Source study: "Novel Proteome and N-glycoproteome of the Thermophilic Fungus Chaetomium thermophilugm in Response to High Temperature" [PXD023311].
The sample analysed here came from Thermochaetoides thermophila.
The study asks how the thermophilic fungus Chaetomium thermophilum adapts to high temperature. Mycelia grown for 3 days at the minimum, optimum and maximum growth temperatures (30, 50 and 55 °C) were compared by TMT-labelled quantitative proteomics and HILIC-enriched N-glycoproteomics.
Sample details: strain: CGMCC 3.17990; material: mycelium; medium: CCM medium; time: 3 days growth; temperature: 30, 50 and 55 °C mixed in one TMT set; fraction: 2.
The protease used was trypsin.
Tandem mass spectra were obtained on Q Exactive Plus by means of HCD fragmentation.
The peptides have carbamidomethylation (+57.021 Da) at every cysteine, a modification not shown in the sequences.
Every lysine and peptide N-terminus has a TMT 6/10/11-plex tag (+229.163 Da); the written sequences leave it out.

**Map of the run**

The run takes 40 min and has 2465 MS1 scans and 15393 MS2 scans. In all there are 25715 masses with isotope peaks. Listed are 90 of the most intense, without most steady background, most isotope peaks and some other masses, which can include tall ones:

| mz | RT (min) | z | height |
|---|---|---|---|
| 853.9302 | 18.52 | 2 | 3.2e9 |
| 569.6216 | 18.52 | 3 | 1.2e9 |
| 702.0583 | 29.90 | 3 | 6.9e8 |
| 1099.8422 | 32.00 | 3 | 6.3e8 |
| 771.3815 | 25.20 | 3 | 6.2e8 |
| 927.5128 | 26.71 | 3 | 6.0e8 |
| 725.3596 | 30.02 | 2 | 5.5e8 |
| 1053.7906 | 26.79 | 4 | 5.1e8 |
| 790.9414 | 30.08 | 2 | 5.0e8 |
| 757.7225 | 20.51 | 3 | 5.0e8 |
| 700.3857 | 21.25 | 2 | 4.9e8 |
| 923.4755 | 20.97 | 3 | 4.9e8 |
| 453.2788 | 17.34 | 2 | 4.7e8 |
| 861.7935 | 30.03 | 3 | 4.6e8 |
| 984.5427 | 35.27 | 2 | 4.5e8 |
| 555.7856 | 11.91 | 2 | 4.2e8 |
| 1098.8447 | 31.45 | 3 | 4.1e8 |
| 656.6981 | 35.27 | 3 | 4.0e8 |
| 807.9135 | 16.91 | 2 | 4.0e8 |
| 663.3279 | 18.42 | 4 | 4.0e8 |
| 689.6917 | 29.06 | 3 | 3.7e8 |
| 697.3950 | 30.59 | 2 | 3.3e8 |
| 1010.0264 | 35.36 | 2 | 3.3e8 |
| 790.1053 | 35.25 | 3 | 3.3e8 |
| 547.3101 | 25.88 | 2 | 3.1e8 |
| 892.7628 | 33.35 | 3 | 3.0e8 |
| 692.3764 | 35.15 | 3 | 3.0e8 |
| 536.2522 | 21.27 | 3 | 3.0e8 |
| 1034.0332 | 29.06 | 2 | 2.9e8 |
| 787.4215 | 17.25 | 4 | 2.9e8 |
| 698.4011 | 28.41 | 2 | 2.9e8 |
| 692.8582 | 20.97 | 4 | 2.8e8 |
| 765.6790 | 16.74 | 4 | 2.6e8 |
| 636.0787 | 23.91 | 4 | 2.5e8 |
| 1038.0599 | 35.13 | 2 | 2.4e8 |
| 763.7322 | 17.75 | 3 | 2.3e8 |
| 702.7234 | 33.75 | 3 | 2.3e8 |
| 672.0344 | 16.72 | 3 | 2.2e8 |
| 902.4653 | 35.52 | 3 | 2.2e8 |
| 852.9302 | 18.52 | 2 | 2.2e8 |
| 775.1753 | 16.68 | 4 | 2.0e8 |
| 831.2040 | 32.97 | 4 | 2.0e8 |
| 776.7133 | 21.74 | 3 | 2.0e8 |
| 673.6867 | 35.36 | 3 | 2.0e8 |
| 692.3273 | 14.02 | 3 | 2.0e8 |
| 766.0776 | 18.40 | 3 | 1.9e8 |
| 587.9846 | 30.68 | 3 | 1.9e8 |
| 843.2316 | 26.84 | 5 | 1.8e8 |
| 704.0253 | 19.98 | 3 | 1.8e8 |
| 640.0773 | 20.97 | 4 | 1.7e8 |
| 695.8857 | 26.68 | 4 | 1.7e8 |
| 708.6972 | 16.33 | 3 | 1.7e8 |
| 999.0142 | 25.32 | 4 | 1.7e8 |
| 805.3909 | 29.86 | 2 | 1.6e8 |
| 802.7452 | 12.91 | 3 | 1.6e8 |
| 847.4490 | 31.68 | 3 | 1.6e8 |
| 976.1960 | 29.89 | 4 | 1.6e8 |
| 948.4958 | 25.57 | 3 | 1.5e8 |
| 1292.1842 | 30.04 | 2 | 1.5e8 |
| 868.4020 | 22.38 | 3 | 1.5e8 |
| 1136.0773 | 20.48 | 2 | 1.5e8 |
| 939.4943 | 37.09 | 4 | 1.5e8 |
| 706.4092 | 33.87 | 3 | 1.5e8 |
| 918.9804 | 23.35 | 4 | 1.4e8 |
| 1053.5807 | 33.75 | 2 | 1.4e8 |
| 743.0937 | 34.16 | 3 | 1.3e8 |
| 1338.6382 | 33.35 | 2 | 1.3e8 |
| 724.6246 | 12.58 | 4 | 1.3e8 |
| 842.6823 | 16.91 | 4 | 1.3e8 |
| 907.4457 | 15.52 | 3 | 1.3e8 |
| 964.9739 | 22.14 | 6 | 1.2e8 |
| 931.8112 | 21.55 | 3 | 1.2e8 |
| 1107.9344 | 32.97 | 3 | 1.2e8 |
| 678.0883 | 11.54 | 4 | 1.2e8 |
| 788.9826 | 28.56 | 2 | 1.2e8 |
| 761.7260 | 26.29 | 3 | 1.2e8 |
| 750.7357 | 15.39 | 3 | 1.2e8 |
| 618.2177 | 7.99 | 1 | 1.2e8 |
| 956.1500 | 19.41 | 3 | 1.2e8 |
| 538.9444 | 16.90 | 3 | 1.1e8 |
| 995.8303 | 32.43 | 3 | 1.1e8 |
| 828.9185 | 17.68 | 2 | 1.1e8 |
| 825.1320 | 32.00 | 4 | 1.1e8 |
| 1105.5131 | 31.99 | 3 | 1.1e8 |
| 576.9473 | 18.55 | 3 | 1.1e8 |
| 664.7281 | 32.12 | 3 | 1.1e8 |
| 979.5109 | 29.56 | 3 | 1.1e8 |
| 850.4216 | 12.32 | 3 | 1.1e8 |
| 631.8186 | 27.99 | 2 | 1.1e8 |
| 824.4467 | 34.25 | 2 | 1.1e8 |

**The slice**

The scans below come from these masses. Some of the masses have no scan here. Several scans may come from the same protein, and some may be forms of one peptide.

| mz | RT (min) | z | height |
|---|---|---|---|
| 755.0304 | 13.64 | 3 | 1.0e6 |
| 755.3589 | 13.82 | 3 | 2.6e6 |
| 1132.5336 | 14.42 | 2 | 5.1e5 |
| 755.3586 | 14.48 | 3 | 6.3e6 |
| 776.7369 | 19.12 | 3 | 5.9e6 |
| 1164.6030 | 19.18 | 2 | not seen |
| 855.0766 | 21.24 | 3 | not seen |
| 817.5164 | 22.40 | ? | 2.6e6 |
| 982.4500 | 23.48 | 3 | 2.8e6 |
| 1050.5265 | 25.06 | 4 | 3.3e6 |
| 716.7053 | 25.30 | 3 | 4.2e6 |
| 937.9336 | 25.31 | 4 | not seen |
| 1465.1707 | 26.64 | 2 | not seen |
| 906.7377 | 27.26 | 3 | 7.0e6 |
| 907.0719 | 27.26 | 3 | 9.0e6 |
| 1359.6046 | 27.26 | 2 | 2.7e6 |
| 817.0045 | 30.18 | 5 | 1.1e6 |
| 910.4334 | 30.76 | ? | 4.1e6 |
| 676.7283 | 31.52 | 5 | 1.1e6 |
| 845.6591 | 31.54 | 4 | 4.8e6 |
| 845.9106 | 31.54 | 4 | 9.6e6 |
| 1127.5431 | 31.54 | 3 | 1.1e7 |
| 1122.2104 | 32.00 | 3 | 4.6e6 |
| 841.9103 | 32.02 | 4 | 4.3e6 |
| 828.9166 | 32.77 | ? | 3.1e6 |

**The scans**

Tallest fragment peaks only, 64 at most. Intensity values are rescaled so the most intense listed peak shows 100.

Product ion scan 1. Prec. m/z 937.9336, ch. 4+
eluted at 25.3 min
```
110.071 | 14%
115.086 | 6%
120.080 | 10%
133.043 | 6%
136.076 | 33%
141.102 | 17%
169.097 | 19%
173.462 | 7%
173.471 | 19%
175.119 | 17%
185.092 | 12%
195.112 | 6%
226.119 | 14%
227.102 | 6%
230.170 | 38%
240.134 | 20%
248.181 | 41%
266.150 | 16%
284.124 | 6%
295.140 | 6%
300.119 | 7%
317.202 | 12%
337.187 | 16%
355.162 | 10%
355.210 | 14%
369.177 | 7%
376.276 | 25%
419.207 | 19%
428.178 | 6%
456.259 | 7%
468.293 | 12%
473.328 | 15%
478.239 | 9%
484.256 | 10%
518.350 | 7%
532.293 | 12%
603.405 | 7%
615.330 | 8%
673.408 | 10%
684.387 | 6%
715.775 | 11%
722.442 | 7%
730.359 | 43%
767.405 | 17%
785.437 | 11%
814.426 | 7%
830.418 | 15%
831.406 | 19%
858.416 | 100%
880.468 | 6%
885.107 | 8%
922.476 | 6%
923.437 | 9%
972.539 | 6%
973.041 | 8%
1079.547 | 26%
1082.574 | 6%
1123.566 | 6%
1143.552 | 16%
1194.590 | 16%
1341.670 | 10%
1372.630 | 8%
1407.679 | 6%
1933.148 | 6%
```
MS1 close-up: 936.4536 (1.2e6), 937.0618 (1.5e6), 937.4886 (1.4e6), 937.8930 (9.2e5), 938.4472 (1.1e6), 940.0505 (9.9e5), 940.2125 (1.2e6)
Sequences that fit: {"SPSNDQPPAAFPSDQGSTTYVNDPTNPSDIPM[Oxidation]R": "fairly confident"}
From: PH-response regulator protein palI/RIM9 (CTHT_0012140, G0S129, Chaetomium thermophilum)
Fragment assignments: 175.119 -> y1; 419.207 -> y3; 532.293 -> y4; 831.406 -> y7; 1143.552 -> y10; 1372.630 -> y12; 317.202 -> b1; 615.330 -> b4; 730.359 -> b5; 858.416 -> b6; 1123.566 -> b9; 1194.590 -> b10; 1341.670 -> b11; 355.210 -> y3-CH4SO; 468.293 -> y4-CH4SO; 767.405 -> y7-CH4SO; 1079.547 -> y10-CH4SO; 830.418 -> a6; 240.134 -> internal-PAA; 266.150 -> internal-PPA; 300.119 -> internal-PSD; 337.187 -> internal-PPAA; 428.178 -> internal-PSDQ; 484.256 -> internal-PPAAF; 120.080 -> Imm-F; 136.076 -> Imm-Y; 230.170 -> intact tag

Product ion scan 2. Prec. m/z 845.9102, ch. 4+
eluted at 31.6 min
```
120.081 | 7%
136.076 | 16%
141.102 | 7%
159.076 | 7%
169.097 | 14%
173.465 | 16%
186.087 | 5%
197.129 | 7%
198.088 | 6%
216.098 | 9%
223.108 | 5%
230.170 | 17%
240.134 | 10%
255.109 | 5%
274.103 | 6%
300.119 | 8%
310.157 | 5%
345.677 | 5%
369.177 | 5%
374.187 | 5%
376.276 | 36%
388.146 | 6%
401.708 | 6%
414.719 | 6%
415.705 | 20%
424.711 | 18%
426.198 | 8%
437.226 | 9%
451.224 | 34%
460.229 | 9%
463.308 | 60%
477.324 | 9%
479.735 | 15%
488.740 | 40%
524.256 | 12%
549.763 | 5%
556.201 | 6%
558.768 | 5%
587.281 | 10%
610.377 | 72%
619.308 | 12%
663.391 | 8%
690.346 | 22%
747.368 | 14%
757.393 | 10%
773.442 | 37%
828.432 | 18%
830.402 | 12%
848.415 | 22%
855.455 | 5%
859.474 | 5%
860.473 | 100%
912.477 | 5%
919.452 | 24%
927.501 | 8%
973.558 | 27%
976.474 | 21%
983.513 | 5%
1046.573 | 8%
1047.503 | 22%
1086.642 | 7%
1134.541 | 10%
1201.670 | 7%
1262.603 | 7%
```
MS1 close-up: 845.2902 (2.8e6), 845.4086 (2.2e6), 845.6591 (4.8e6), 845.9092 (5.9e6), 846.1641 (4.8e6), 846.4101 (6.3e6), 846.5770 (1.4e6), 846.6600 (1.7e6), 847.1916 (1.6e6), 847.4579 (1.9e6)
Sequences that fit: {"QM[Oxidation]GGAGTAGASGASADADGQSNADLISYFSK picked at isotope +1": "fairly confident"}
From: Nucleoporin NUP49 (NUP49, G0S4X2, Chaetomium thermophilum)
Fragment assignments: 376.276 -> y1; 463.308 -> y2; 610.377 -> y3; 773.442 -> y4; 860.473 -> y5; 973.558 -> y6; 1086.642 -> y7; 1201.670 -> y8; 619.308 -> b4; 690.346 -> b5; 747.368 -> b6; 848.415 -> b7; 919.452 -> b8; 976.474 -> b9; 1047.503 -> b10; 1134.541 -> b11; 1262.603 -> b13; 830.402 -> b7-H2O; 855.455 -> b8-CH4SO; 912.477 -> b9-CH4SO; 983.513 -> b10-CH4SO; 159.076 -> internal-GT; 186.087 -> internal-GQ; 198.088 -> internal-QS-H2O; 216.098 -> internal-QS; 274.103 -> internal-SAD; 388.146 -> internal-DGQS; 120.081 -> Imm-F; 136.076 -> Imm-Y; 230.170 -> intact tag

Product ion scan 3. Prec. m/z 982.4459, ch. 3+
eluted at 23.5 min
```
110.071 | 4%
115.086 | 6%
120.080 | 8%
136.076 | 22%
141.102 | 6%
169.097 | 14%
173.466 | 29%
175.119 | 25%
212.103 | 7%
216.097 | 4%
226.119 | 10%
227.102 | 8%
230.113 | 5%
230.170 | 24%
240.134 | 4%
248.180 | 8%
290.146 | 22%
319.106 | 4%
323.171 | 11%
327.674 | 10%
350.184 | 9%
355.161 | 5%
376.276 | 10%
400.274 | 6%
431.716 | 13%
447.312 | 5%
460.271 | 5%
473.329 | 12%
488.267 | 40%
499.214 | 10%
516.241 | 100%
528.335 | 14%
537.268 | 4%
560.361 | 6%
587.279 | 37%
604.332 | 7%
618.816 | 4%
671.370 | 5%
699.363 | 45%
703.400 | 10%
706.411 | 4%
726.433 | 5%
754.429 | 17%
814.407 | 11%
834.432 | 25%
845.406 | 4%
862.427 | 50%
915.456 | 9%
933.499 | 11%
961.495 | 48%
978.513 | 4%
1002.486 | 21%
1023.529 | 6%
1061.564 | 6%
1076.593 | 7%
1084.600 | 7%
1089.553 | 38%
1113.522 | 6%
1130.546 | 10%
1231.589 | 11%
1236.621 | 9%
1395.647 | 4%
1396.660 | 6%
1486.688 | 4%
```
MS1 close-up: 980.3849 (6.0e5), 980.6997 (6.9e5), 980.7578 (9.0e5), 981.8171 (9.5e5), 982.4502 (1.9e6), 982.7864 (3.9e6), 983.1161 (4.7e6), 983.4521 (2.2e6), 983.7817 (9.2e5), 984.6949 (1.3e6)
Sequences that fit: {"SGNPNYVQFCGNM[Oxidation]TQSTNLAPEDR": "fairly confident"}
From: Adenylyltransferase and sulfurtransferase uba4 (uba4, G0SC54, Chaetomium thermophilum)
Fragment assignments: 175.119 -> y1; 290.146 -> y2; 516.241 -> y4; 587.279 -> y5; 814.407 -> y7; 915.456 -> y8; 1002.486 -> y9; 1130.546 -> y10; 1231.589 -> y11; 488.267 -> b3; 699.363 -> b5; 862.427 -> b6; 961.495 -> b7; 1089.553 -> b8; 1236.621 -> b9; 1396.660 -> b10; 499.214 -> y4-NH3; 1113.522 -> y10-NH3; 845.406 -> b6-NH3; 460.271 -> a3; 671.370 -> a5; 834.432 -> a6; 933.499 -> a7; 1061.564 -> a8; 141.102 -> internal-AP-CO; 169.097 -> internal-AP; 212.103 -> internal-NP; 216.097 -> internal-QS; 227.102 -> internal-PE; 230.113 -> internal-TQ; 319.106 -> internal-GNM[Oxidation]; 120.080 -> Imm-F; 136.076 -> Imm-Y; 230.170 -> intact tag

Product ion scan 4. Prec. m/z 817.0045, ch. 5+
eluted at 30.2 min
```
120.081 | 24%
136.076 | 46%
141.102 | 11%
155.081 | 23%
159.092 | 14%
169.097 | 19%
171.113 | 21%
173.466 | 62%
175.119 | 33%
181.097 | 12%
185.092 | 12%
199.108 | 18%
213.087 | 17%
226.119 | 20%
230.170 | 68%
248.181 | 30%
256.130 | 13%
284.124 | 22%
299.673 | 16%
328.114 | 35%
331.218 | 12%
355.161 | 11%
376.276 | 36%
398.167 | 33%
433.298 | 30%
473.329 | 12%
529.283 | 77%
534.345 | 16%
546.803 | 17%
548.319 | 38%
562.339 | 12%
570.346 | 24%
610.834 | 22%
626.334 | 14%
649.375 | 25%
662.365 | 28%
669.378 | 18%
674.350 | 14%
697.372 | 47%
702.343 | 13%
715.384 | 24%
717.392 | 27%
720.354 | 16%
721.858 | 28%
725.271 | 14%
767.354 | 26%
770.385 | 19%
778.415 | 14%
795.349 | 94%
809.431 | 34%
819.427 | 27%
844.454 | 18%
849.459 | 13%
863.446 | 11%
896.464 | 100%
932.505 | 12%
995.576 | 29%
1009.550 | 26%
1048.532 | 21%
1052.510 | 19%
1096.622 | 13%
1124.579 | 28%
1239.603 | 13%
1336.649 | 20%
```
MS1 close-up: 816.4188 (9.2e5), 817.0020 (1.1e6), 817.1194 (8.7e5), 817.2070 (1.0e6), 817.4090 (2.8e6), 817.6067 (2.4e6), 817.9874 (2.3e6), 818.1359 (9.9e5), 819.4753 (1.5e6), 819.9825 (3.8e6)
Sequences that fit: {"TES[Phospho]PAPTSTATPDKPASVAPGENPDDISFNPYIR": "fairly confident"}
From: YAG7-like dimerisation domain-containing protein (CTHT_0006480, G0RYF2, Chaetomium thermophilum)
Fragment assignments: 175.119 -> y1; 548.319 -> y4; 662.365 -> y5; 809.431 -> y6; 896.464 -> y7; 1009.550 -> y8; 1124.579 -> y9; 1239.603 -> y10; 1336.649 -> y11; 331.218 -> b1; 795.349 -> b5; 529.283 -> b3-H3PO4; 626.334 -> b4-H3PO4; 697.372 -> b5-H3PO4; 767.354 -> a5; 226.119 -> internal-APG; 256.130 -> internal-PAS; 284.124 -> internal-PGE; 328.114 -> internal-PDD; 355.161 -> internal-APGE; 398.167 -> internal-PGEN; 570.346 -> internal-PDK; 120.081 -> Imm-F; 136.076 -> Imm-Y; 230.170 -> intact tag

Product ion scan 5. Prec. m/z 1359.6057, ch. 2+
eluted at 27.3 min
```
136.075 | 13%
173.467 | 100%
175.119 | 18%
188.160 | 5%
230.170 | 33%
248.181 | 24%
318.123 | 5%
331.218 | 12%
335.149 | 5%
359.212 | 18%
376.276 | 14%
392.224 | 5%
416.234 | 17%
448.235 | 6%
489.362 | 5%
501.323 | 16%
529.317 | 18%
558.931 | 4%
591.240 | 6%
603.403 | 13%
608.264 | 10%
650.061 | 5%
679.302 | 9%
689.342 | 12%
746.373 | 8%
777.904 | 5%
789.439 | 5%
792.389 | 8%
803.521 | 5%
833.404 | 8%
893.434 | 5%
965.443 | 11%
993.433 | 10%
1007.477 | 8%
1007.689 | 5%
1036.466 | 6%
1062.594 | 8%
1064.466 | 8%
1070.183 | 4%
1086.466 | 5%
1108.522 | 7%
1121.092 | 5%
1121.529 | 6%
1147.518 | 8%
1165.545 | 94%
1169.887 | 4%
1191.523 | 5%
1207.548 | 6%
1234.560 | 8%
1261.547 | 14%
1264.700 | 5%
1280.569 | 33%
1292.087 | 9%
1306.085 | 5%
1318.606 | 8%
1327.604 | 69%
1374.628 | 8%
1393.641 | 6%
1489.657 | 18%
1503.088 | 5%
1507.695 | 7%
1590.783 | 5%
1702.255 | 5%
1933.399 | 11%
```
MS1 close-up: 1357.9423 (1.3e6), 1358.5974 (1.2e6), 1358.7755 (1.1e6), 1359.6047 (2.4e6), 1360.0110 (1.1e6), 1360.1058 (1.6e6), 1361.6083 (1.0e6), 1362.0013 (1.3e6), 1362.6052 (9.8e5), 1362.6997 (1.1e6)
Sequences that fit: {"EGICGSCAM[Oxidation]NIN[Deamidated]GTNTLACLCR": "fairly confident"}
From: Succinate dehydrogenase [ubiquinone] iron-sulfur subunit, mitochondrial (CTHT_0054850, G0SBU7, Chaetomium thermophilum)
Fragment assignments: 175.119 -> y1; 335.149 -> y2; 448.235 -> y3; 608.264 -> y4; 679.302 -> y5; 792.389 -> y6; 893.434 -> y7; 1007.477 -> y8; 1108.522 -> y9; 1165.545 -> y10; 1280.569 -> y11; 1393.641 -> y12; 1507.695 -> y13; 359.212 -> b1; 416.234 -> b2; 529.317 -> b3; 689.342 -> b4; 746.373 -> b5; 833.404 -> b6; 993.433 -> b7; 1064.466 -> b8; 318.123 -> y2-NH3; 591.240 -> y4-NH3; 1261.547 -> b10-CH4SO; 1374.628 -> b11-CH4SO; 1489.657 -> b12-CH4SO; 331.218 -> a1; 501.323 -> a3; 965.443 -> a7; 1327.604 -> p-CH4SO++; 230.170 -> intact tag

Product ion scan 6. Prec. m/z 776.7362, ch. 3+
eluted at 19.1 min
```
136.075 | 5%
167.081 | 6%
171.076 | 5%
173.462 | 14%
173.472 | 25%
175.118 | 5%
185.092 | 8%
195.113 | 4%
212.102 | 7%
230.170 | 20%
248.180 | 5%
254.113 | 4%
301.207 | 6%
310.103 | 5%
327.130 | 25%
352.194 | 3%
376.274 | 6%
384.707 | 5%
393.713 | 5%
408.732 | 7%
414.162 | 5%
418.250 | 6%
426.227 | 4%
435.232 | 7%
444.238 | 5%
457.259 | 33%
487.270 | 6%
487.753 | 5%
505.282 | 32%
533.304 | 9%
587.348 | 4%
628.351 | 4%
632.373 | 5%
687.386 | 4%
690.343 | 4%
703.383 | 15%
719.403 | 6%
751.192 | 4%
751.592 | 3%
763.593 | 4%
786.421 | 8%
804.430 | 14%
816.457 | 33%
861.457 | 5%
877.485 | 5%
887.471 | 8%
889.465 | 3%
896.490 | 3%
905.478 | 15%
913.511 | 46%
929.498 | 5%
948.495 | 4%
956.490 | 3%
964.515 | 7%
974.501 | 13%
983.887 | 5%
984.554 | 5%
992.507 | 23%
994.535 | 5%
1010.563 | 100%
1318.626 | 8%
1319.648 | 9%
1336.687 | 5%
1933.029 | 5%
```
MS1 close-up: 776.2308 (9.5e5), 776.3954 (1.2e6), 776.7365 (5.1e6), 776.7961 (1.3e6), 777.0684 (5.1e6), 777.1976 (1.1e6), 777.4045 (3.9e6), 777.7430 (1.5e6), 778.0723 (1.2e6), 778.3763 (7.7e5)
Sequences that fit: {"STSPTTTSPNDPPPSVGSTLR": "confident"}
From: RNA binding protein (CTHT_0023360, G0S4S5, Chaetomium thermophilum)
Fragment assignments: 175.118 -> y1; 533.304 -> y5; 632.373 -> y6; 719.403 -> y7; 816.457 -> y8; 408.732 -> y8++; 913.511 -> y9; 457.259 -> y9++; 1010.563 -> y10; 1336.687 -> y13; 418.250 -> b2; 505.282 -> b3; 703.383 -> b5; 804.430 -> b6; 905.478 -> b7; 992.507 -> b8; 1318.626 -> b11; 896.490 -> y9-NH3; 1319.648 -> y13-NH3; 487.270 -> b3-H2O; 786.421 -> b6-H2O; 887.471 -> b7-H2O; 974.501 -> b8-H2O; 877.485 -> a7; 964.515 -> a8; 167.081 -> internal-SP-H2O; 185.092 -> internal-SP; 195.113 -> internal-PP; 212.102 -> internal-PN; 327.130 -> internal-PND; 414.162 -> internal-SPND; 230.170 -> intact tag

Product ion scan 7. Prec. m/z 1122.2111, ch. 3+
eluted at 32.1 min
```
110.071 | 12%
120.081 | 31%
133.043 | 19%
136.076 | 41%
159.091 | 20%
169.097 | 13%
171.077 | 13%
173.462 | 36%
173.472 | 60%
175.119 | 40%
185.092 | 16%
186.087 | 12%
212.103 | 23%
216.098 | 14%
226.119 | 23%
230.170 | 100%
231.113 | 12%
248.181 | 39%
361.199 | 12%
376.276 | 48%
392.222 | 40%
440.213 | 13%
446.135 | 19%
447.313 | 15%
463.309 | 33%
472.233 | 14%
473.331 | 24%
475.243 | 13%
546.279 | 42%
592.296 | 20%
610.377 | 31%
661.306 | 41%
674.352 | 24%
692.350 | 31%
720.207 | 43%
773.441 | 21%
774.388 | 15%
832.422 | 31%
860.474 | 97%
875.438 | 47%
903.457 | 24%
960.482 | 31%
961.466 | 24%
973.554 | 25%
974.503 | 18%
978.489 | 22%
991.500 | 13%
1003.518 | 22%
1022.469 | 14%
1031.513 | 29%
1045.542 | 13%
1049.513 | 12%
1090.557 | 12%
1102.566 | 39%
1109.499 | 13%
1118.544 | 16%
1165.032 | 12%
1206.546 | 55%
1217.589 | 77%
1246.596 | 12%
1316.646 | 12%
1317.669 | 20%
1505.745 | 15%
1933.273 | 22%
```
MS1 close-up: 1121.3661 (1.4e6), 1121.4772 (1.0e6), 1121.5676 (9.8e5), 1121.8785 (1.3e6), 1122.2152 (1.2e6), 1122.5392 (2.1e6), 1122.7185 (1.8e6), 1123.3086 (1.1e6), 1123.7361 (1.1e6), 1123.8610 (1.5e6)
Sequences that fit: {"QMGGAGTAGASGASADADGQSNADLISYFSK picked at isotope +1": "leaning", "QMGGAGTAGASGASADADGQSN[Deamidated]ADLISYFSK": "doubtful"}
A deamidated peptide is hard to tell from a heavier isotope of the unmodified one.
From: Nucleoporin NUP49 (NUP49, G0S4X2, Chaetomium thermophilum)
Fragment assignments under the best match: 376.276 -> y1; 463.309 -> y2; 610.377 -> y3; 773.441 -> y4; 860.474 -> y5; 973.554 -> y6; 674.352 -> b5; 832.422 -> b7; 903.457 -> b8; 960.482 -> b9; 1031.513 -> b10; 1118.544 -> b11; 1246.596 -> b13; 1003.518 -> a10; 1090.557 -> a11; 186.087 -> internal-GGA; 216.098 -> internal-GAS; 120.081 -> Imm-F; 136.076 -> Imm-Y; 230.170 -> intact tag

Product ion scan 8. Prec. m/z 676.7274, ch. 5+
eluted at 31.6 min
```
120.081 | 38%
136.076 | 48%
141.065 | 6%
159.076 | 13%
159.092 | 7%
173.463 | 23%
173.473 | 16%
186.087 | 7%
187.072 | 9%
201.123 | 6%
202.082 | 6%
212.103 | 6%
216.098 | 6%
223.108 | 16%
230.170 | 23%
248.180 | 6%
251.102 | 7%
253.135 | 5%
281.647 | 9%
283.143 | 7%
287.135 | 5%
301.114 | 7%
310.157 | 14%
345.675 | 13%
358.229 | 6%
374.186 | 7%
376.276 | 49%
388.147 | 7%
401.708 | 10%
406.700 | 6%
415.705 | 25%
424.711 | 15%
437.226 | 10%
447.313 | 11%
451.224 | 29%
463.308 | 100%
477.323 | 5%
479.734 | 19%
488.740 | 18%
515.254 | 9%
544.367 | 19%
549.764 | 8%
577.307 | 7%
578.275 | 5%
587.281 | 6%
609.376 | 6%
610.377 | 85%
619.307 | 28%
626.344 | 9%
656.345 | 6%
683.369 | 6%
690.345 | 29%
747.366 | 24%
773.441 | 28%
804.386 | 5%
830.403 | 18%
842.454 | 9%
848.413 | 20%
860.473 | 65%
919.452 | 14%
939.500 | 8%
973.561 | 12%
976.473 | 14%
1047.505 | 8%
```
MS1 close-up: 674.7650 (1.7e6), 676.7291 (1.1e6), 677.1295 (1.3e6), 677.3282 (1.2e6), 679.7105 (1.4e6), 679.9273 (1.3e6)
Sequences that fit: {"QM[Oxidation]GGAGTAGASGASADADGQSNADLISYFSK": "fairly confident"}
From: Nucleoporin NUP49 (NUP49, G0S4X2, Chaetomium thermophilum)
Fragment assignments: 376.276 -> y1; 463.308 -> y2; 610.377 -> y3; 773.441 -> y4; 860.473 -> y5; 973.561 -> y6; 358.229 -> b1; 619.307 -> b4; 690.345 -> b5; 747.366 -> b6; 848.413 -> b7; 919.452 -> b8; 976.473 -> b9; 1047.505 -> b10; 842.454 -> y5-H2O; 626.344 -> b5-CH4SO; 683.369 -> b6-CH4SO; 830.403 -> b7-H2O; 141.065 -> internal-GT-H2O; 159.076 -> internal-GT; 186.087 -> internal-GQ; 187.072 -> internal-AD; 201.123 -> internal-IS; 202.082 -> internal-SN; 216.098 -> internal-QS; 223.108 -> internal-SY-CO; 251.102 -> internal-SY; 287.135 -> internal-GAGT; 301.114 -> internal-DGQ; 388.147 -> internal-DGQS; 120.081 -> Imm-F; 136.076 -> Imm-Y; 230.170 -> intact tag

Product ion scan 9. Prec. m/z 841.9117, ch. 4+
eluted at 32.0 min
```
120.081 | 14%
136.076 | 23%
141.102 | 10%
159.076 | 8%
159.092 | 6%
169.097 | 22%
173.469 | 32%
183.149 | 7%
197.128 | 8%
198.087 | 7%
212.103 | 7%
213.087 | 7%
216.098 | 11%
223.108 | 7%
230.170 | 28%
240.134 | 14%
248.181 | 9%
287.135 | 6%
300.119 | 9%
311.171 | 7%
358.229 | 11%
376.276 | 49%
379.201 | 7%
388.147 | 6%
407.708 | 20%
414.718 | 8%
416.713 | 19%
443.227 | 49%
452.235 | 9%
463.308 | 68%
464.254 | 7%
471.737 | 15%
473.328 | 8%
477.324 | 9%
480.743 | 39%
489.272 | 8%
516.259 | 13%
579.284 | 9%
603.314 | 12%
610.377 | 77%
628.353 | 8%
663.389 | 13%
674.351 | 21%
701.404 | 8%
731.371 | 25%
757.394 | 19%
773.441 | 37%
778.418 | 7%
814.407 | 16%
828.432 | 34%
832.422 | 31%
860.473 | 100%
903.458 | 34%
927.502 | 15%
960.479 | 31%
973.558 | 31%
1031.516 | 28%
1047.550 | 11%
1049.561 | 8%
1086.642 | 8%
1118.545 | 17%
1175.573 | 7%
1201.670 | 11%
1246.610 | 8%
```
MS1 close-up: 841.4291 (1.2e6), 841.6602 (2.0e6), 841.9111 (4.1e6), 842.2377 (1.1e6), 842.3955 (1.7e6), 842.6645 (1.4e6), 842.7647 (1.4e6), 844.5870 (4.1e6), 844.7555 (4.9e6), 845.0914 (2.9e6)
Sequences that fit: {"QMGGAGTAGASGASADADGQSNADLISYFSK picked at isotope +1": "fairly confident"}
From: Nucleoporin NUP49 (NUP49, G0S4X2, Chaetomium thermophilum)
Fragment assignments: 376.276 -> y1; 463.308 -> y2; 610.377 -> y3; 773.441 -> y4; 860.473 -> y5; 973.558 -> y6; 1086.642 -> y7; 1201.670 -> y8; 358.229 -> b1; 489.272 -> b2; 603.314 -> b4; 674.351 -> b5; 731.371 -> b6; 832.422 -> b7; 903.458 -> b8; 960.479 -> b9; 1031.516 -> b10; 1118.545 -> b11; 1175.573 -> b12; 1246.610 -> b13; 814.407 -> b7-H2O; 159.076 -> internal-GT; 198.087 -> internal-QS-H2O; 216.098 -> internal-QS; 287.135 -> internal-GAGT; 388.147 -> internal-DGQS; 120.081 -> Imm-F; 136.076 -> Imm-Y; 230.170 -> intact tag

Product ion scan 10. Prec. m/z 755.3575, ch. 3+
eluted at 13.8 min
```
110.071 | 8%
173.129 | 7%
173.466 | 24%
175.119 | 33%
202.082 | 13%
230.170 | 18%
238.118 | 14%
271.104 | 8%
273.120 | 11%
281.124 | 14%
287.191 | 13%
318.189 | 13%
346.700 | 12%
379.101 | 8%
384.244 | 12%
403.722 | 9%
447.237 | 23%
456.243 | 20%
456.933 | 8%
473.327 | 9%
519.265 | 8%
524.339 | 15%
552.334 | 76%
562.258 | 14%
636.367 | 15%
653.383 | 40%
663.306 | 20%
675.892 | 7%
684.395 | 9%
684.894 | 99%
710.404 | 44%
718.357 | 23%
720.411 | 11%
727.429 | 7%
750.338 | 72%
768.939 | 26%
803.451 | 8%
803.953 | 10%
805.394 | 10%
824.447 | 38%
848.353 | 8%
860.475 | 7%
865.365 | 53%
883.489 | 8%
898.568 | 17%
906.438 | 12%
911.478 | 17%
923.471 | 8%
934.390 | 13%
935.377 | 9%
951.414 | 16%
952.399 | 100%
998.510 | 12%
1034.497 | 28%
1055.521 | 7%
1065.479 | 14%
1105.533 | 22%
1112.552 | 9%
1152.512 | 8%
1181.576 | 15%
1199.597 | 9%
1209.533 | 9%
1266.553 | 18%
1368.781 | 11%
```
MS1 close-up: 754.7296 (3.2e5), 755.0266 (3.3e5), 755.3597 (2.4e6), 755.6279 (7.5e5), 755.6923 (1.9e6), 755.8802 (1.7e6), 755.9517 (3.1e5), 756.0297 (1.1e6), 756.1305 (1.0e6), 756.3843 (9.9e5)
Sequences that fit: {"GPPATGNSSGGSLSN[Deamidated]STSNADR": "confident"}
From: Uncharacterized protein (CTHT_0030620, G0S442, Chaetomium thermophilum)
Fragment assignments: 175.119 -> y1; 238.118 -> y4++; 562.258 -> y5; 663.306 -> y6; 750.338 -> y7; 865.365 -> y8; 952.399 -> y9; 1065.479 -> y10; 1152.512 -> y11; 1209.533 -> y12; 1266.553 -> y13; 287.191 -> b1; 384.244 -> b2; 552.334 -> b4; 653.383 -> b5; 710.404 -> b6; 824.447 -> b7; 911.478 -> b8; 998.510 -> b9; 1112.552 -> b11; 273.120 -> y2-NH3; 934.390 -> y9-H2O; 935.377 -> y9-NH3; 1181.576 -> b12-H2O; 524.339 -> a4; 883.489 -> a8; 202.082 -> internal-NS; 230.170 -> intact tag

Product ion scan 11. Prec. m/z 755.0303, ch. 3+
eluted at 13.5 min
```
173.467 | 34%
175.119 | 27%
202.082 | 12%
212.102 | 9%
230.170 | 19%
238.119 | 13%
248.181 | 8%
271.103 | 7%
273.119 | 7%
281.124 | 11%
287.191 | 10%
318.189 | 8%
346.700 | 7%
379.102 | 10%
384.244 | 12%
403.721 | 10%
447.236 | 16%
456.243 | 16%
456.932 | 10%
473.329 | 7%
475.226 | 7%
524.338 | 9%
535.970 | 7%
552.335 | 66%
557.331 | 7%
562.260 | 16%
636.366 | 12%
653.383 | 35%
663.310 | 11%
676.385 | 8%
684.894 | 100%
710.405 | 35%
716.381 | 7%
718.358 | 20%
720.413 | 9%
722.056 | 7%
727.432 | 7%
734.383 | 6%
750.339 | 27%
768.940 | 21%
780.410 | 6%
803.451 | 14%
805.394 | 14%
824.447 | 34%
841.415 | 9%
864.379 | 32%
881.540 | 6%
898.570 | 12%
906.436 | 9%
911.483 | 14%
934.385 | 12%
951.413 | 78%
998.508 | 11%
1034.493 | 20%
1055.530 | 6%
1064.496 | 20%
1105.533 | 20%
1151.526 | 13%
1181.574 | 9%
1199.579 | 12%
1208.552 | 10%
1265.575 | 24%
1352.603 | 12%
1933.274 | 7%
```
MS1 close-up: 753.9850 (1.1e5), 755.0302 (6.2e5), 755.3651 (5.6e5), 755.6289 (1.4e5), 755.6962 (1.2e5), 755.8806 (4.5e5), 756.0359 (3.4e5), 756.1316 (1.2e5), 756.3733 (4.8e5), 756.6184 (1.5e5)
Against scan 10, this peptide measures about 0.98 Da lighter. Recurring here: scan 10's b7, b8, b9, y1, y4++, y5, y6 and y7. Shifted by that mass: scan 10's y8 to 864.379, y9 to 951.413, y10 to 1064.496, y11 to 1151.526, y12 to 1208.552.
Sequences that fit: {"GPPATGNSSGGSLSNSTSNADR": "confident"}
From: Uncharacterized protein (CTHT_0030620, G0S442, Chaetomium thermophilum)
Fragment assignments: 175.119 -> y1; 475.226 -> y4; 238.119 -> y4++; 562.260 -> y5; 663.310 -> y6; 750.339 -> y7; 864.379 -> y8; 951.413 -> y9; 1064.496 -> y10; 1151.526 -> y11; 1208.552 -> y12; 1265.575 -> y13; 1352.603 -> y14; 287.191 -> b1; 384.244 -> b2; 552.335 -> b4; 653.383 -> b5; 710.405 -> b6; 824.447 -> b7; 911.483 -> b8; 998.508 -> b9; 1055.530 -> b10; 1199.579 -> b12; 273.119 -> y2-NH3; 934.385 -> y9-NH3; 1181.574 -> b12-H2O; 524.338 -> a4; 202.082 -> internal-NS; 230.170 -> intact tag

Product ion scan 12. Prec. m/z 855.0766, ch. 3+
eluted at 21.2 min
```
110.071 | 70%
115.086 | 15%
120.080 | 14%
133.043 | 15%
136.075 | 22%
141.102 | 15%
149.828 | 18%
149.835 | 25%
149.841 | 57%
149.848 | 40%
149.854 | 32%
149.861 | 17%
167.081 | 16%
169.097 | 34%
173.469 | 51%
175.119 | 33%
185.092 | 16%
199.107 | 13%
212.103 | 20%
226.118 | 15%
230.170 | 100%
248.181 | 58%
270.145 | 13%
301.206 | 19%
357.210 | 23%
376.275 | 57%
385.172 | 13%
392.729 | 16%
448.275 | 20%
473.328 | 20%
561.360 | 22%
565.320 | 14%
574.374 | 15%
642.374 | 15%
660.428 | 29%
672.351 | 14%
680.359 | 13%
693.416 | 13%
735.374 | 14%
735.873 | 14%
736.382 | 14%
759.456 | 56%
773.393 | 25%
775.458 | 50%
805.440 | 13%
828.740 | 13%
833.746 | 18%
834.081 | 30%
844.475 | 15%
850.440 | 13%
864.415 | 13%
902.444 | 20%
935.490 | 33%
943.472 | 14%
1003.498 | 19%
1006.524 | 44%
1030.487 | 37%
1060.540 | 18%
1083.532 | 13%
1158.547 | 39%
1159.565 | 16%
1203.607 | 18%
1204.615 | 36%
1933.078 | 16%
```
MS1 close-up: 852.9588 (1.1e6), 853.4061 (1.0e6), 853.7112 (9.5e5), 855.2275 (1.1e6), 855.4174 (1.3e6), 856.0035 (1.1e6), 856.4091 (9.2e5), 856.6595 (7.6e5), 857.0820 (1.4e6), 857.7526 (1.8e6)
Sequences that fit: {"AFIVDCAPTHQQETANAM[Oxidation]ASR": "confident"}
From: General alpha-glucoside permease (CTHT_0027210, G0S6X5, Chaetomium thermophilum)
Fragment assignments: 175.119 -> y1; 301.206 -> b1; 448.275 -> b2; 561.360 -> b3; 660.428 -> b4; 775.458 -> b5; 935.490 -> b6; 1006.524 -> b7; 1204.615 -> b9; 735.374 -> b11++; 773.393 -> y8-CH4SO; 1030.487 -> y10-CH4SO; 1158.547 -> y11-CH4SO; 833.746 -> p-CH4SO+++; 270.145 -> internal-APT; 110.071 -> Imm-H; 120.080 -> Imm-F; 133.043 -> Imm-C(cam); 230.170 -> intact tag; 735.873 -> b11++ M+1; 834.081 -> p-CH4SO+++ M+1

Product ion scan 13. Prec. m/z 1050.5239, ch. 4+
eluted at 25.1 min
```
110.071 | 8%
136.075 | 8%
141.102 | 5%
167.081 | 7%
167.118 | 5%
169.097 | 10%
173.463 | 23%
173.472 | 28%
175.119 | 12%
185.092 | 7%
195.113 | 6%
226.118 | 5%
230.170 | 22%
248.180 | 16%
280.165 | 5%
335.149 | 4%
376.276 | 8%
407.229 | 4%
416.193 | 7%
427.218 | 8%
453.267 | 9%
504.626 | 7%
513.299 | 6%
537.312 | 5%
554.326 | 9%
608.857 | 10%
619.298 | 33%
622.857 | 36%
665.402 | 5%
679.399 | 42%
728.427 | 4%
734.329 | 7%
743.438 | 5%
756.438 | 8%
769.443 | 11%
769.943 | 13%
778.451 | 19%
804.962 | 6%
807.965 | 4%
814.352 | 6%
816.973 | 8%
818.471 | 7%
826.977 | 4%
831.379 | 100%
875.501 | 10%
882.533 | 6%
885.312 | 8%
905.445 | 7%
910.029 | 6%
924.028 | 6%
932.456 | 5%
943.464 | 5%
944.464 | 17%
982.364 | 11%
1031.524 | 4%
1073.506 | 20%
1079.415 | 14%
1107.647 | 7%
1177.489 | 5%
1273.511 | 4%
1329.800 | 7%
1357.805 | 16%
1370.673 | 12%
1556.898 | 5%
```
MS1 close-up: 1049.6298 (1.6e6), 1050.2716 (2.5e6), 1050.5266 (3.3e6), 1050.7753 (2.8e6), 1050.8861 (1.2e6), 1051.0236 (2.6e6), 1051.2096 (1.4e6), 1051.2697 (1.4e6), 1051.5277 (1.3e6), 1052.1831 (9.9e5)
Sequences that fit: {"RAPISQPQHIPTPPPPPPESEDDDPSIEIPDGQVCR picked at isotope +1": "fairly confident"}
From: Uncharacterized protein (CTHT_0060070, G0SEX8, Chaetomium thermophilum)
Fragment assignments: 175.119 -> y1; 335.149 -> y2; 619.298 -> y5; 734.329 -> y6; 831.379 -> y7; 416.193 -> y7++; 944.464 -> y8; 1073.506 -> y9; 1370.673 -> y12; 882.533 -> b6; 1107.647 -> b8; 554.326 -> b8++; 622.857 -> b9++; 1357.805 -> b10; 679.399 -> b10++; 453.267 -> b10+++; 778.451 -> b12++; 826.977 -> b13++; 875.501 -> b14++; 924.028 -> b15++; 943.464 -> b24+++; 814.352 -> y7-NH3; 769.443 -> b12-H2O++; 769.943 -> b12-NH3++; 818.471 -> b13-NH3++; 1329.800 -> a10; 141.102 -> internal-AP-CO; 167.081 -> internal-PS-H2O; 167.118 -> internal-PP-CO; 169.097 -> internal-AP; 185.092 -> internal-PS; 195.113 -> internal-PP; 226.118 -> internal-QP; 427.218 -> internal-PSIE; 110.071 -> Imm-H; 230.170 -> intact tag

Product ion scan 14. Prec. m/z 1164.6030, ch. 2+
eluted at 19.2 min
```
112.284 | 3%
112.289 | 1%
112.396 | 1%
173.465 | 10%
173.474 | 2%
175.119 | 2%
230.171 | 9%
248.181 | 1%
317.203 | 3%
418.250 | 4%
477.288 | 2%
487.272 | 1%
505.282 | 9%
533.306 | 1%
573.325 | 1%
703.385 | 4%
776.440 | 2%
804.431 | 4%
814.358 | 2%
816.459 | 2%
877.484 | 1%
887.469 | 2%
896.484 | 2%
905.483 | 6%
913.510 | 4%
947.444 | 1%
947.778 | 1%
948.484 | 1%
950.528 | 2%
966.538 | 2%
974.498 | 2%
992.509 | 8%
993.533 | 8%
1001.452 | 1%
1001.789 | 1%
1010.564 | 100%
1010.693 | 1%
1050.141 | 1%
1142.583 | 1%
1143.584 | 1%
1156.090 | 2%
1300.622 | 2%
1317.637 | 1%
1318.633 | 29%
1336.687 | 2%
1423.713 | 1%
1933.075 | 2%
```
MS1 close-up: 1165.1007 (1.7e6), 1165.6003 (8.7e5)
Same neutral mass as scan 6, in a different charge state and at about the same time. Recurring here: that scan's b8, b11, y1, y5, y8, y9, y10 and y13.
Sequences that fit: {"STSPTTTSPNDPPPSVGSTLR": "confident"}
From: RNA binding protein (CTHT_0023360, G0S4S5, Chaetomium thermophilum)
Fragment assignments: 175.119 -> y1; 533.306 -> y5; 816.459 -> y8; 913.510 -> y9; 1010.564 -> y10; 1336.687 -> y13; 1423.713 -> y14; 317.203 -> b1; 418.250 -> b2; 505.282 -> b3; 703.385 -> b5; 804.431 -> b6; 905.483 -> b7; 992.509 -> b8; 1318.633 -> b11; 896.484 -> y9-NH3; 993.533 -> y10-NH3; 487.272 -> b3-H2O; 887.469 -> b7-H2O; 974.498 -> b8-H2O; 1300.622 -> b11-H2O; 477.288 -> a3; 776.440 -> a6; 877.484 -> a7; 1156.090 -> p-NH3++; 230.171 -> intact tag

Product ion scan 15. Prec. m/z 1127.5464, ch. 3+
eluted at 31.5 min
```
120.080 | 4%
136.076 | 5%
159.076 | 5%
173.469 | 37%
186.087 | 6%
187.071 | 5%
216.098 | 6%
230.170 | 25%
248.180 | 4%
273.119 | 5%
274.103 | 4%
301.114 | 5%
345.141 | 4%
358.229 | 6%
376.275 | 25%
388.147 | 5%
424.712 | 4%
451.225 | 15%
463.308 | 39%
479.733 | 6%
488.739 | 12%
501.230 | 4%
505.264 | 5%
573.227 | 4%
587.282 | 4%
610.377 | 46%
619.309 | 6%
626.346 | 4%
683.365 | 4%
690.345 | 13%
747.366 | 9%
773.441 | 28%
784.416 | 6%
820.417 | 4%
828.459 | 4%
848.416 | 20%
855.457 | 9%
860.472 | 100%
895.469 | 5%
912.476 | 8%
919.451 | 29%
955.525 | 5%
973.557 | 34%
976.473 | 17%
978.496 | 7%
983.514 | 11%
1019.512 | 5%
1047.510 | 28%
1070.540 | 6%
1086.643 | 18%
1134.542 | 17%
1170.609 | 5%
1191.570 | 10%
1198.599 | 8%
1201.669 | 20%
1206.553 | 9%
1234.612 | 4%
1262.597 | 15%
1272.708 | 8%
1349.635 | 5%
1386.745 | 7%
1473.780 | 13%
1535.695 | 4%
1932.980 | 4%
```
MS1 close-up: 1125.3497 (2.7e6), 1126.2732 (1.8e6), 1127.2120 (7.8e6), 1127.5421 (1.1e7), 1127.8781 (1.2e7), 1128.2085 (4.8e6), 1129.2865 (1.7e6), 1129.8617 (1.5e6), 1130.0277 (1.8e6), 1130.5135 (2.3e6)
Sequences that fit: {"QM[Oxidation]GGAGTAGASGASADADGQSNADLISYFSK picked at isotope +1": "confident"}
From: Nucleoporin NUP49 (NUP49, G0S4X2, Chaetomium thermophilum)
Fragment assignments: 376.275 -> y1; 463.308 -> y2; 610.377 -> y3; 773.441 -> y4; 860.472 -> y5; 973.557 -> y6; 1086.643 -> y7; 1201.669 -> y8; 1272.708 -> y9; 1386.745 -> y10; 1473.780 -> y11; 358.229 -> b1; 505.264 -> b2; 619.309 -> b4; 690.345 -> b5; 747.366 -> b6; 848.416 -> b7; 919.451 -> b8; 976.473 -> b9; 1047.510 -> b10; 1134.542 -> b11; 1191.570 -> b12; 1262.597 -> b13; 1349.635 -> b14; 1535.695 -> b16; 626.346 -> b5-CH4SO; 683.365 -> b6-CH4SO; 784.416 -> b7-CH4SO; 855.457 -> b8-CH4SO; 912.476 -> b9-CH4SO; 983.514 -> b10-CH4SO; 1070.540 -> b11-CH4SO; 1198.599 -> b13-CH4SO; 820.417 -> a7; 1019.512 -> a10; 1234.612 -> a13; 159.076 -> internal-GT; 186.087 -> internal-GQ; 187.071 -> internal-AD; 216.098 -> internal-QS; 273.119 -> internal-GQS; 274.103 -> internal-SAD; 301.114 -> internal-DGQ; 345.141 -> internal-ASAD; 388.147 -> internal-DGQS; 120.080 -> Imm-F; 136.076 -> Imm-Y; 230.170 -> intact tag

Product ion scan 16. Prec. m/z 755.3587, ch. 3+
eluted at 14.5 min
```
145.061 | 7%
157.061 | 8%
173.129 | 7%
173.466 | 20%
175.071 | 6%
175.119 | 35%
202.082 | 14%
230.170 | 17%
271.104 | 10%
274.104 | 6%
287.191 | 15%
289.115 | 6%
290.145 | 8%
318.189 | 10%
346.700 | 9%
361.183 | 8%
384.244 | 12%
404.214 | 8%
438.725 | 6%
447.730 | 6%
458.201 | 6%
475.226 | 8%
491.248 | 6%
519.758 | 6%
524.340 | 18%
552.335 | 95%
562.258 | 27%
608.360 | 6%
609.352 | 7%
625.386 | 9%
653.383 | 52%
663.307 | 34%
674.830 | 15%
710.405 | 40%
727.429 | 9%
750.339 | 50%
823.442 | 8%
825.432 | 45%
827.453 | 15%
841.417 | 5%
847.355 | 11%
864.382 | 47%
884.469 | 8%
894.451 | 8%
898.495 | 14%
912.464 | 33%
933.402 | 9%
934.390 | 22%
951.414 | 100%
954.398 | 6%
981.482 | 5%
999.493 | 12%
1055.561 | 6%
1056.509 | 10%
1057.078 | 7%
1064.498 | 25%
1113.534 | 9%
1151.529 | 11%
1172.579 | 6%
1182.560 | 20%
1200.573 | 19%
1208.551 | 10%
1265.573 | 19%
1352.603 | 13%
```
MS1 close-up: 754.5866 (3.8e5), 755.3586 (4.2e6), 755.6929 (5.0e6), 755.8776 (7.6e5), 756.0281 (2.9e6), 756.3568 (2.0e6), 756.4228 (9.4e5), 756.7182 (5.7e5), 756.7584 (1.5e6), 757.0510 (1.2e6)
Same precursor as scan 10. A modification may sit on another residue here, which would move the fragments between the two sites. Recurring here: that scan's b2, b4, b5, b6, y1, y5, y6 and y7.
Sequences that fit: {"GPPATGN[Deamidated]SSGGSLSNSTSNADR": "confident"}
From: Uncharacterized protein (CTHT_0030620, G0S442, Chaetomium thermophilum)
Fragment assignments: 175.119 -> y1; 290.145 -> y2; 361.183 -> y3; 475.226 -> y4; 562.258 -> y5; 663.307 -> y6; 750.339 -> y7; 864.382 -> y8; 951.414 -> y9; 1064.498 -> y10; 1151.529 -> y11; 1208.551 -> y12; 1265.573 -> y13; 1352.603 -> y14; 287.191 -> b1; 384.244 -> b2; 552.335 -> b4; 653.383 -> b5; 710.405 -> b6; 825.432 -> b7; 912.464 -> b8; 999.493 -> b9; 1056.509 -> b10; 1113.534 -> b11; 1200.573 -> b12; 458.201 -> y4-NH3; 847.355 -> y8-NH3; 933.402 -> y9-H2O; 934.390 -> y9-NH3; 894.451 -> b8-H2O; 981.482 -> b9-H2O; 1182.560 -> b12-H2O; 524.340 -> a4; 625.386 -> a5; 884.469 -> a8; 1172.579 -> a12; 145.061 -> internal-SG; 157.061 -> internal-SS-H2O; 175.071 -> internal-SS; 202.082 -> internal-SN; 271.104 -> internal-SNS-H2O; 274.104 -> internal-TGN[Deamidated]; 289.115 -> internal-SNS; 230.170 -> intact tag

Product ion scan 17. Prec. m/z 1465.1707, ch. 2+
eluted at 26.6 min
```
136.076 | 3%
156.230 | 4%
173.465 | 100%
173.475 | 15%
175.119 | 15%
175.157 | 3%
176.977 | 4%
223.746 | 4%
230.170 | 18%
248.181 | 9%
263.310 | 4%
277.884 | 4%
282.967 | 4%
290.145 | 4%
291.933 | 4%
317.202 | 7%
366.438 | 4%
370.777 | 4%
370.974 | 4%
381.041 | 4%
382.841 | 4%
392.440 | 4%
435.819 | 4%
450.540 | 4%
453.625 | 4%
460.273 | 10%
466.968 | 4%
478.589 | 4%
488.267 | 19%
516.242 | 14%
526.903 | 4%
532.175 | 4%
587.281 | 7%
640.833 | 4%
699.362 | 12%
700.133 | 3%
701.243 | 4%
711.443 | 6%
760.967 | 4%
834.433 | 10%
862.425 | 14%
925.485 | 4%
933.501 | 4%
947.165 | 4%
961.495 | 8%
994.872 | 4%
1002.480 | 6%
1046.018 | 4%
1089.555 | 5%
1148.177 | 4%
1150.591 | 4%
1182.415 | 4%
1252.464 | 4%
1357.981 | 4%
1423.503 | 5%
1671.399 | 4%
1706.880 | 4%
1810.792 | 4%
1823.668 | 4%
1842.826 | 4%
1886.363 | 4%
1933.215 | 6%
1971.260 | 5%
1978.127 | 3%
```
Against scan 3, this peptide measures about 15.99 Da lighter. The peaks in common include scan 3's b6, b7, b8, y1, y2, y4, y5 and y9.
Sequences that fit: {"SGNPNYVQFCGNMTQSTNLAPEDR": "fairly confident"}
From: Adenylyltransferase and sulfurtransferase uba4 (uba4, G0SC54, Chaetomium thermophilum)
Fragment assignments: 175.119 -> y1; 290.145 -> y2; 516.242 -> y4; 587.281 -> y5; 1002.480 -> y9; 317.202 -> b1; 488.267 -> b3; 699.362 -> b5; 862.425 -> b6; 961.495 -> b7; 1089.555 -> b8; 460.273 -> a3; 834.433 -> a6; 933.501 -> a7; 136.076 -> Imm-Y; 230.170 -> intact tag

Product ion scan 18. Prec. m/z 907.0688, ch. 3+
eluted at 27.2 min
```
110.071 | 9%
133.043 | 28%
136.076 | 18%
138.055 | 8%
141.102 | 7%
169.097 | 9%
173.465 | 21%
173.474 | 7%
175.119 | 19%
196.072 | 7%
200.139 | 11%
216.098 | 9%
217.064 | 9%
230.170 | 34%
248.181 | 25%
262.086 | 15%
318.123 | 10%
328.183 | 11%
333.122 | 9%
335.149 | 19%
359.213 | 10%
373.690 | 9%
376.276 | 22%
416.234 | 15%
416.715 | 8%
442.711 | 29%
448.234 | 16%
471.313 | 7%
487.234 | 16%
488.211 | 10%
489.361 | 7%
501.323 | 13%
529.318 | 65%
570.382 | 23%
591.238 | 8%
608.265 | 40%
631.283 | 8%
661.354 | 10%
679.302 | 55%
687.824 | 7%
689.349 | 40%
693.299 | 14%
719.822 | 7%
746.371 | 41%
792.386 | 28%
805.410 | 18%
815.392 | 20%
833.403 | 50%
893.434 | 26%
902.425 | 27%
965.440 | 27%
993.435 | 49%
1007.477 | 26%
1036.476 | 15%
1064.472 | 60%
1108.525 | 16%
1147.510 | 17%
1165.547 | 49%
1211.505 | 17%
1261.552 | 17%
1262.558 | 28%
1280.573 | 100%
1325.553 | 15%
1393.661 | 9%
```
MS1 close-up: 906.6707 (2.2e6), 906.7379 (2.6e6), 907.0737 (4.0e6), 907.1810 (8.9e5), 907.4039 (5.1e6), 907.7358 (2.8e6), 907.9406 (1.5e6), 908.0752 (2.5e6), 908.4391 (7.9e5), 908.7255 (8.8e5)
Sequences that fit: {"EGICGSCAM[Oxidation]NIN[Deamidated]GTNTLACLCR picked at isotope +1": "fairly confident"}
From: Succinate dehydrogenase [ubiquinone] iron-sulfur subunit, mitochondrial (CTHT_0054850, G0SBU7, Chaetomium thermophilum)
Fragment assignments: 175.119 -> y1; 335.149 -> y2; 448.234 -> y3; 608.265 -> y4; 679.302 -> y5; 792.386 -> y6; 893.434 -> y7; 1007.477 -> y8; 1108.525 -> y9; 1165.547 -> y10; 1280.573 -> y11; 1393.661 -> y12; 359.213 -> b1; 416.234 -> b2; 529.318 -> b3; 689.349 -> b4; 746.371 -> b5; 833.403 -> b6; 993.435 -> b7; 1064.472 -> b8; 1211.505 -> b9; 1325.553 -> b10; 318.123 -> y2-NH3; 591.238 -> y4-NH3; 1262.558 -> y11-H2O; 815.392 -> b6-H2O; 1147.510 -> b9-CH4SO; 1261.552 -> b10-CH4SO; 501.323 -> a3; 661.354 -> a4; 805.410 -> a6; 965.440 -> a7; 1036.476 -> a8; 216.098 -> internal-TN; 262.086 -> internal-M[Oxidation]N; 333.122 -> internal-AM[Oxidation]N; 133.043 -> Imm-C(cam); 230.170 -> intact tag

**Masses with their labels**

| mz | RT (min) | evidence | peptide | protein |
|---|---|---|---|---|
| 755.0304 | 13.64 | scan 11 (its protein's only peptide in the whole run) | GPPATGNSSGGSLSNSTSNADR | Uncharacterized protein (G0S442) (rests on one peptide) |
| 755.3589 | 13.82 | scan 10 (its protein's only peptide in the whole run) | GPPATGNSSGGSLSN[Deamidated]STSNADR | Uncharacterized protein (G0S442) (rests on one peptide) |
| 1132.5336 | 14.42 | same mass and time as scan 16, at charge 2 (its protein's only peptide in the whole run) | GPPATGN[Deamidated]SSGGSLSNSTSNADR | Uncharacterized protein (G0S442) (rests on one peptide) |
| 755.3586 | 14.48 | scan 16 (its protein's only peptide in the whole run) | GPPATGN[Deamidated]SSGGSLSNSTSNADR | Uncharacterized protein (G0S442) (rests on one peptide) |
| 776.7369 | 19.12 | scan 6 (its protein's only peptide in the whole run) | STSPTTTSPNDPPPSVGSTLR | RNA binding protein (G0S4S5) (rests on one peptide) |
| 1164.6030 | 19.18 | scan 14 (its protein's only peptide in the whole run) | STSPTTTSPNDPPPSVGSTLR | RNA binding protein (G0S4S5) (rests on one peptide) |
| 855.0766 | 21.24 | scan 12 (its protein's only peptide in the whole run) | AFIVDCAPTHQQETANAM[Oxidation]ASR | General alpha-glucoside permease (G0S6X5) (rests on one peptide) |
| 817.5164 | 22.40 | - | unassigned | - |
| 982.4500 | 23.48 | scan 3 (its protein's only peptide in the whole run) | SGNPNYVQFCGNM[Oxidation]TQSTNLAPEDR | uba4 (rests on one peptide) |
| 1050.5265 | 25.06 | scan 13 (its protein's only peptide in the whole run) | RAPISQPQHIPTPPPPPPESEDDDPSIEIPDGQVCR picked at isotope +1 | Uncharacterized protein (G0SEX8) (rests on one peptide) |
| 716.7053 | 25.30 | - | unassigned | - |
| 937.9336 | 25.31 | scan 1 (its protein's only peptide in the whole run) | SPSNDQPPAAFPSDQGSTTYVNDPTNPSDIPM[Oxidation]R | PH-response regulator protein palI/RIM9 (G0S129) (rests on one peptide) |
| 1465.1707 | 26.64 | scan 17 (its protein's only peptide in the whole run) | SGNPNYVQFCGNMTQSTNLAPEDR | uba4 (rests on one peptide) |
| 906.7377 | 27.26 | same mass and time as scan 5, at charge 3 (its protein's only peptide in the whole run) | EGICGSCAM[Oxidation]NIN[Deamidated]GTNTLACLCR | Succinate dehydrogenase [ubiquinone] iron-sulfur subunit, mitochondrial (G0SBU7) (rests on one peptide) |
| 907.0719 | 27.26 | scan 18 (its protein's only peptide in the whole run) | EGICGSCAM[Oxidation]NIN[Deamidated]GTNTLACLCR picked at isotope +1 | Succinate dehydrogenase [ubiquinone] iron-sulfur subunit, mitochondrial (G0SBU7) (rests on one peptide) |
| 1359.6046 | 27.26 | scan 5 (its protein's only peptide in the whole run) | EGICGSCAM[Oxidation]NIN[Deamidated]GTNTLACLCR | Succinate dehydrogenase [ubiquinone] iron-sulfur subunit, mitochondrial (G0SBU7) (rests on one peptide) |
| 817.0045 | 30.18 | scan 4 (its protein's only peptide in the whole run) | TES[Phospho]PAPTSTATPDKPASVAPGENPDDISFNPYIR | YAG7-like dimerisation domain-containing protein (G0RYF2) (rests on one peptide) |
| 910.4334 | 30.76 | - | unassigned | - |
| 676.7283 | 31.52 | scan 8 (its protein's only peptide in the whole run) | QM[Oxidation]GGAGTAGASGASADADGQSNADLISYFSK | NUP49 (rests on one peptide) |
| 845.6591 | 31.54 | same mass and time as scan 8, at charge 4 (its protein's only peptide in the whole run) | QM[Oxidation]GGAGTAGASGASADADGQSNADLISYFSK | NUP49 (rests on one peptide) |
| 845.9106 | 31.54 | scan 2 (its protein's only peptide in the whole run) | QM[Oxidation]GGAGTAGASGASADADGQSNADLISYFSK picked at isotope +1 | NUP49 (rests on one peptide) |
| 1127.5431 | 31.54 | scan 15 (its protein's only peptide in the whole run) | QM[Oxidation]GGAGTAGASGASADADGQSNADLISYFSK picked at isotope +1 | NUP49 (rests on one peptide) |
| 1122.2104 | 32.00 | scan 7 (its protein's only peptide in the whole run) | QMGGAGTAGASGASADADGQSNADLISYFSK picked at isotope +1 (uncertain) | NUP49 (rests on one peptide) |
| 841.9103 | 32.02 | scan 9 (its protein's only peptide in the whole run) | QMGGAGTAGASGASADADGQSNADLISYFSK picked at isotope +1 | NUP49 (rests on one peptide) |
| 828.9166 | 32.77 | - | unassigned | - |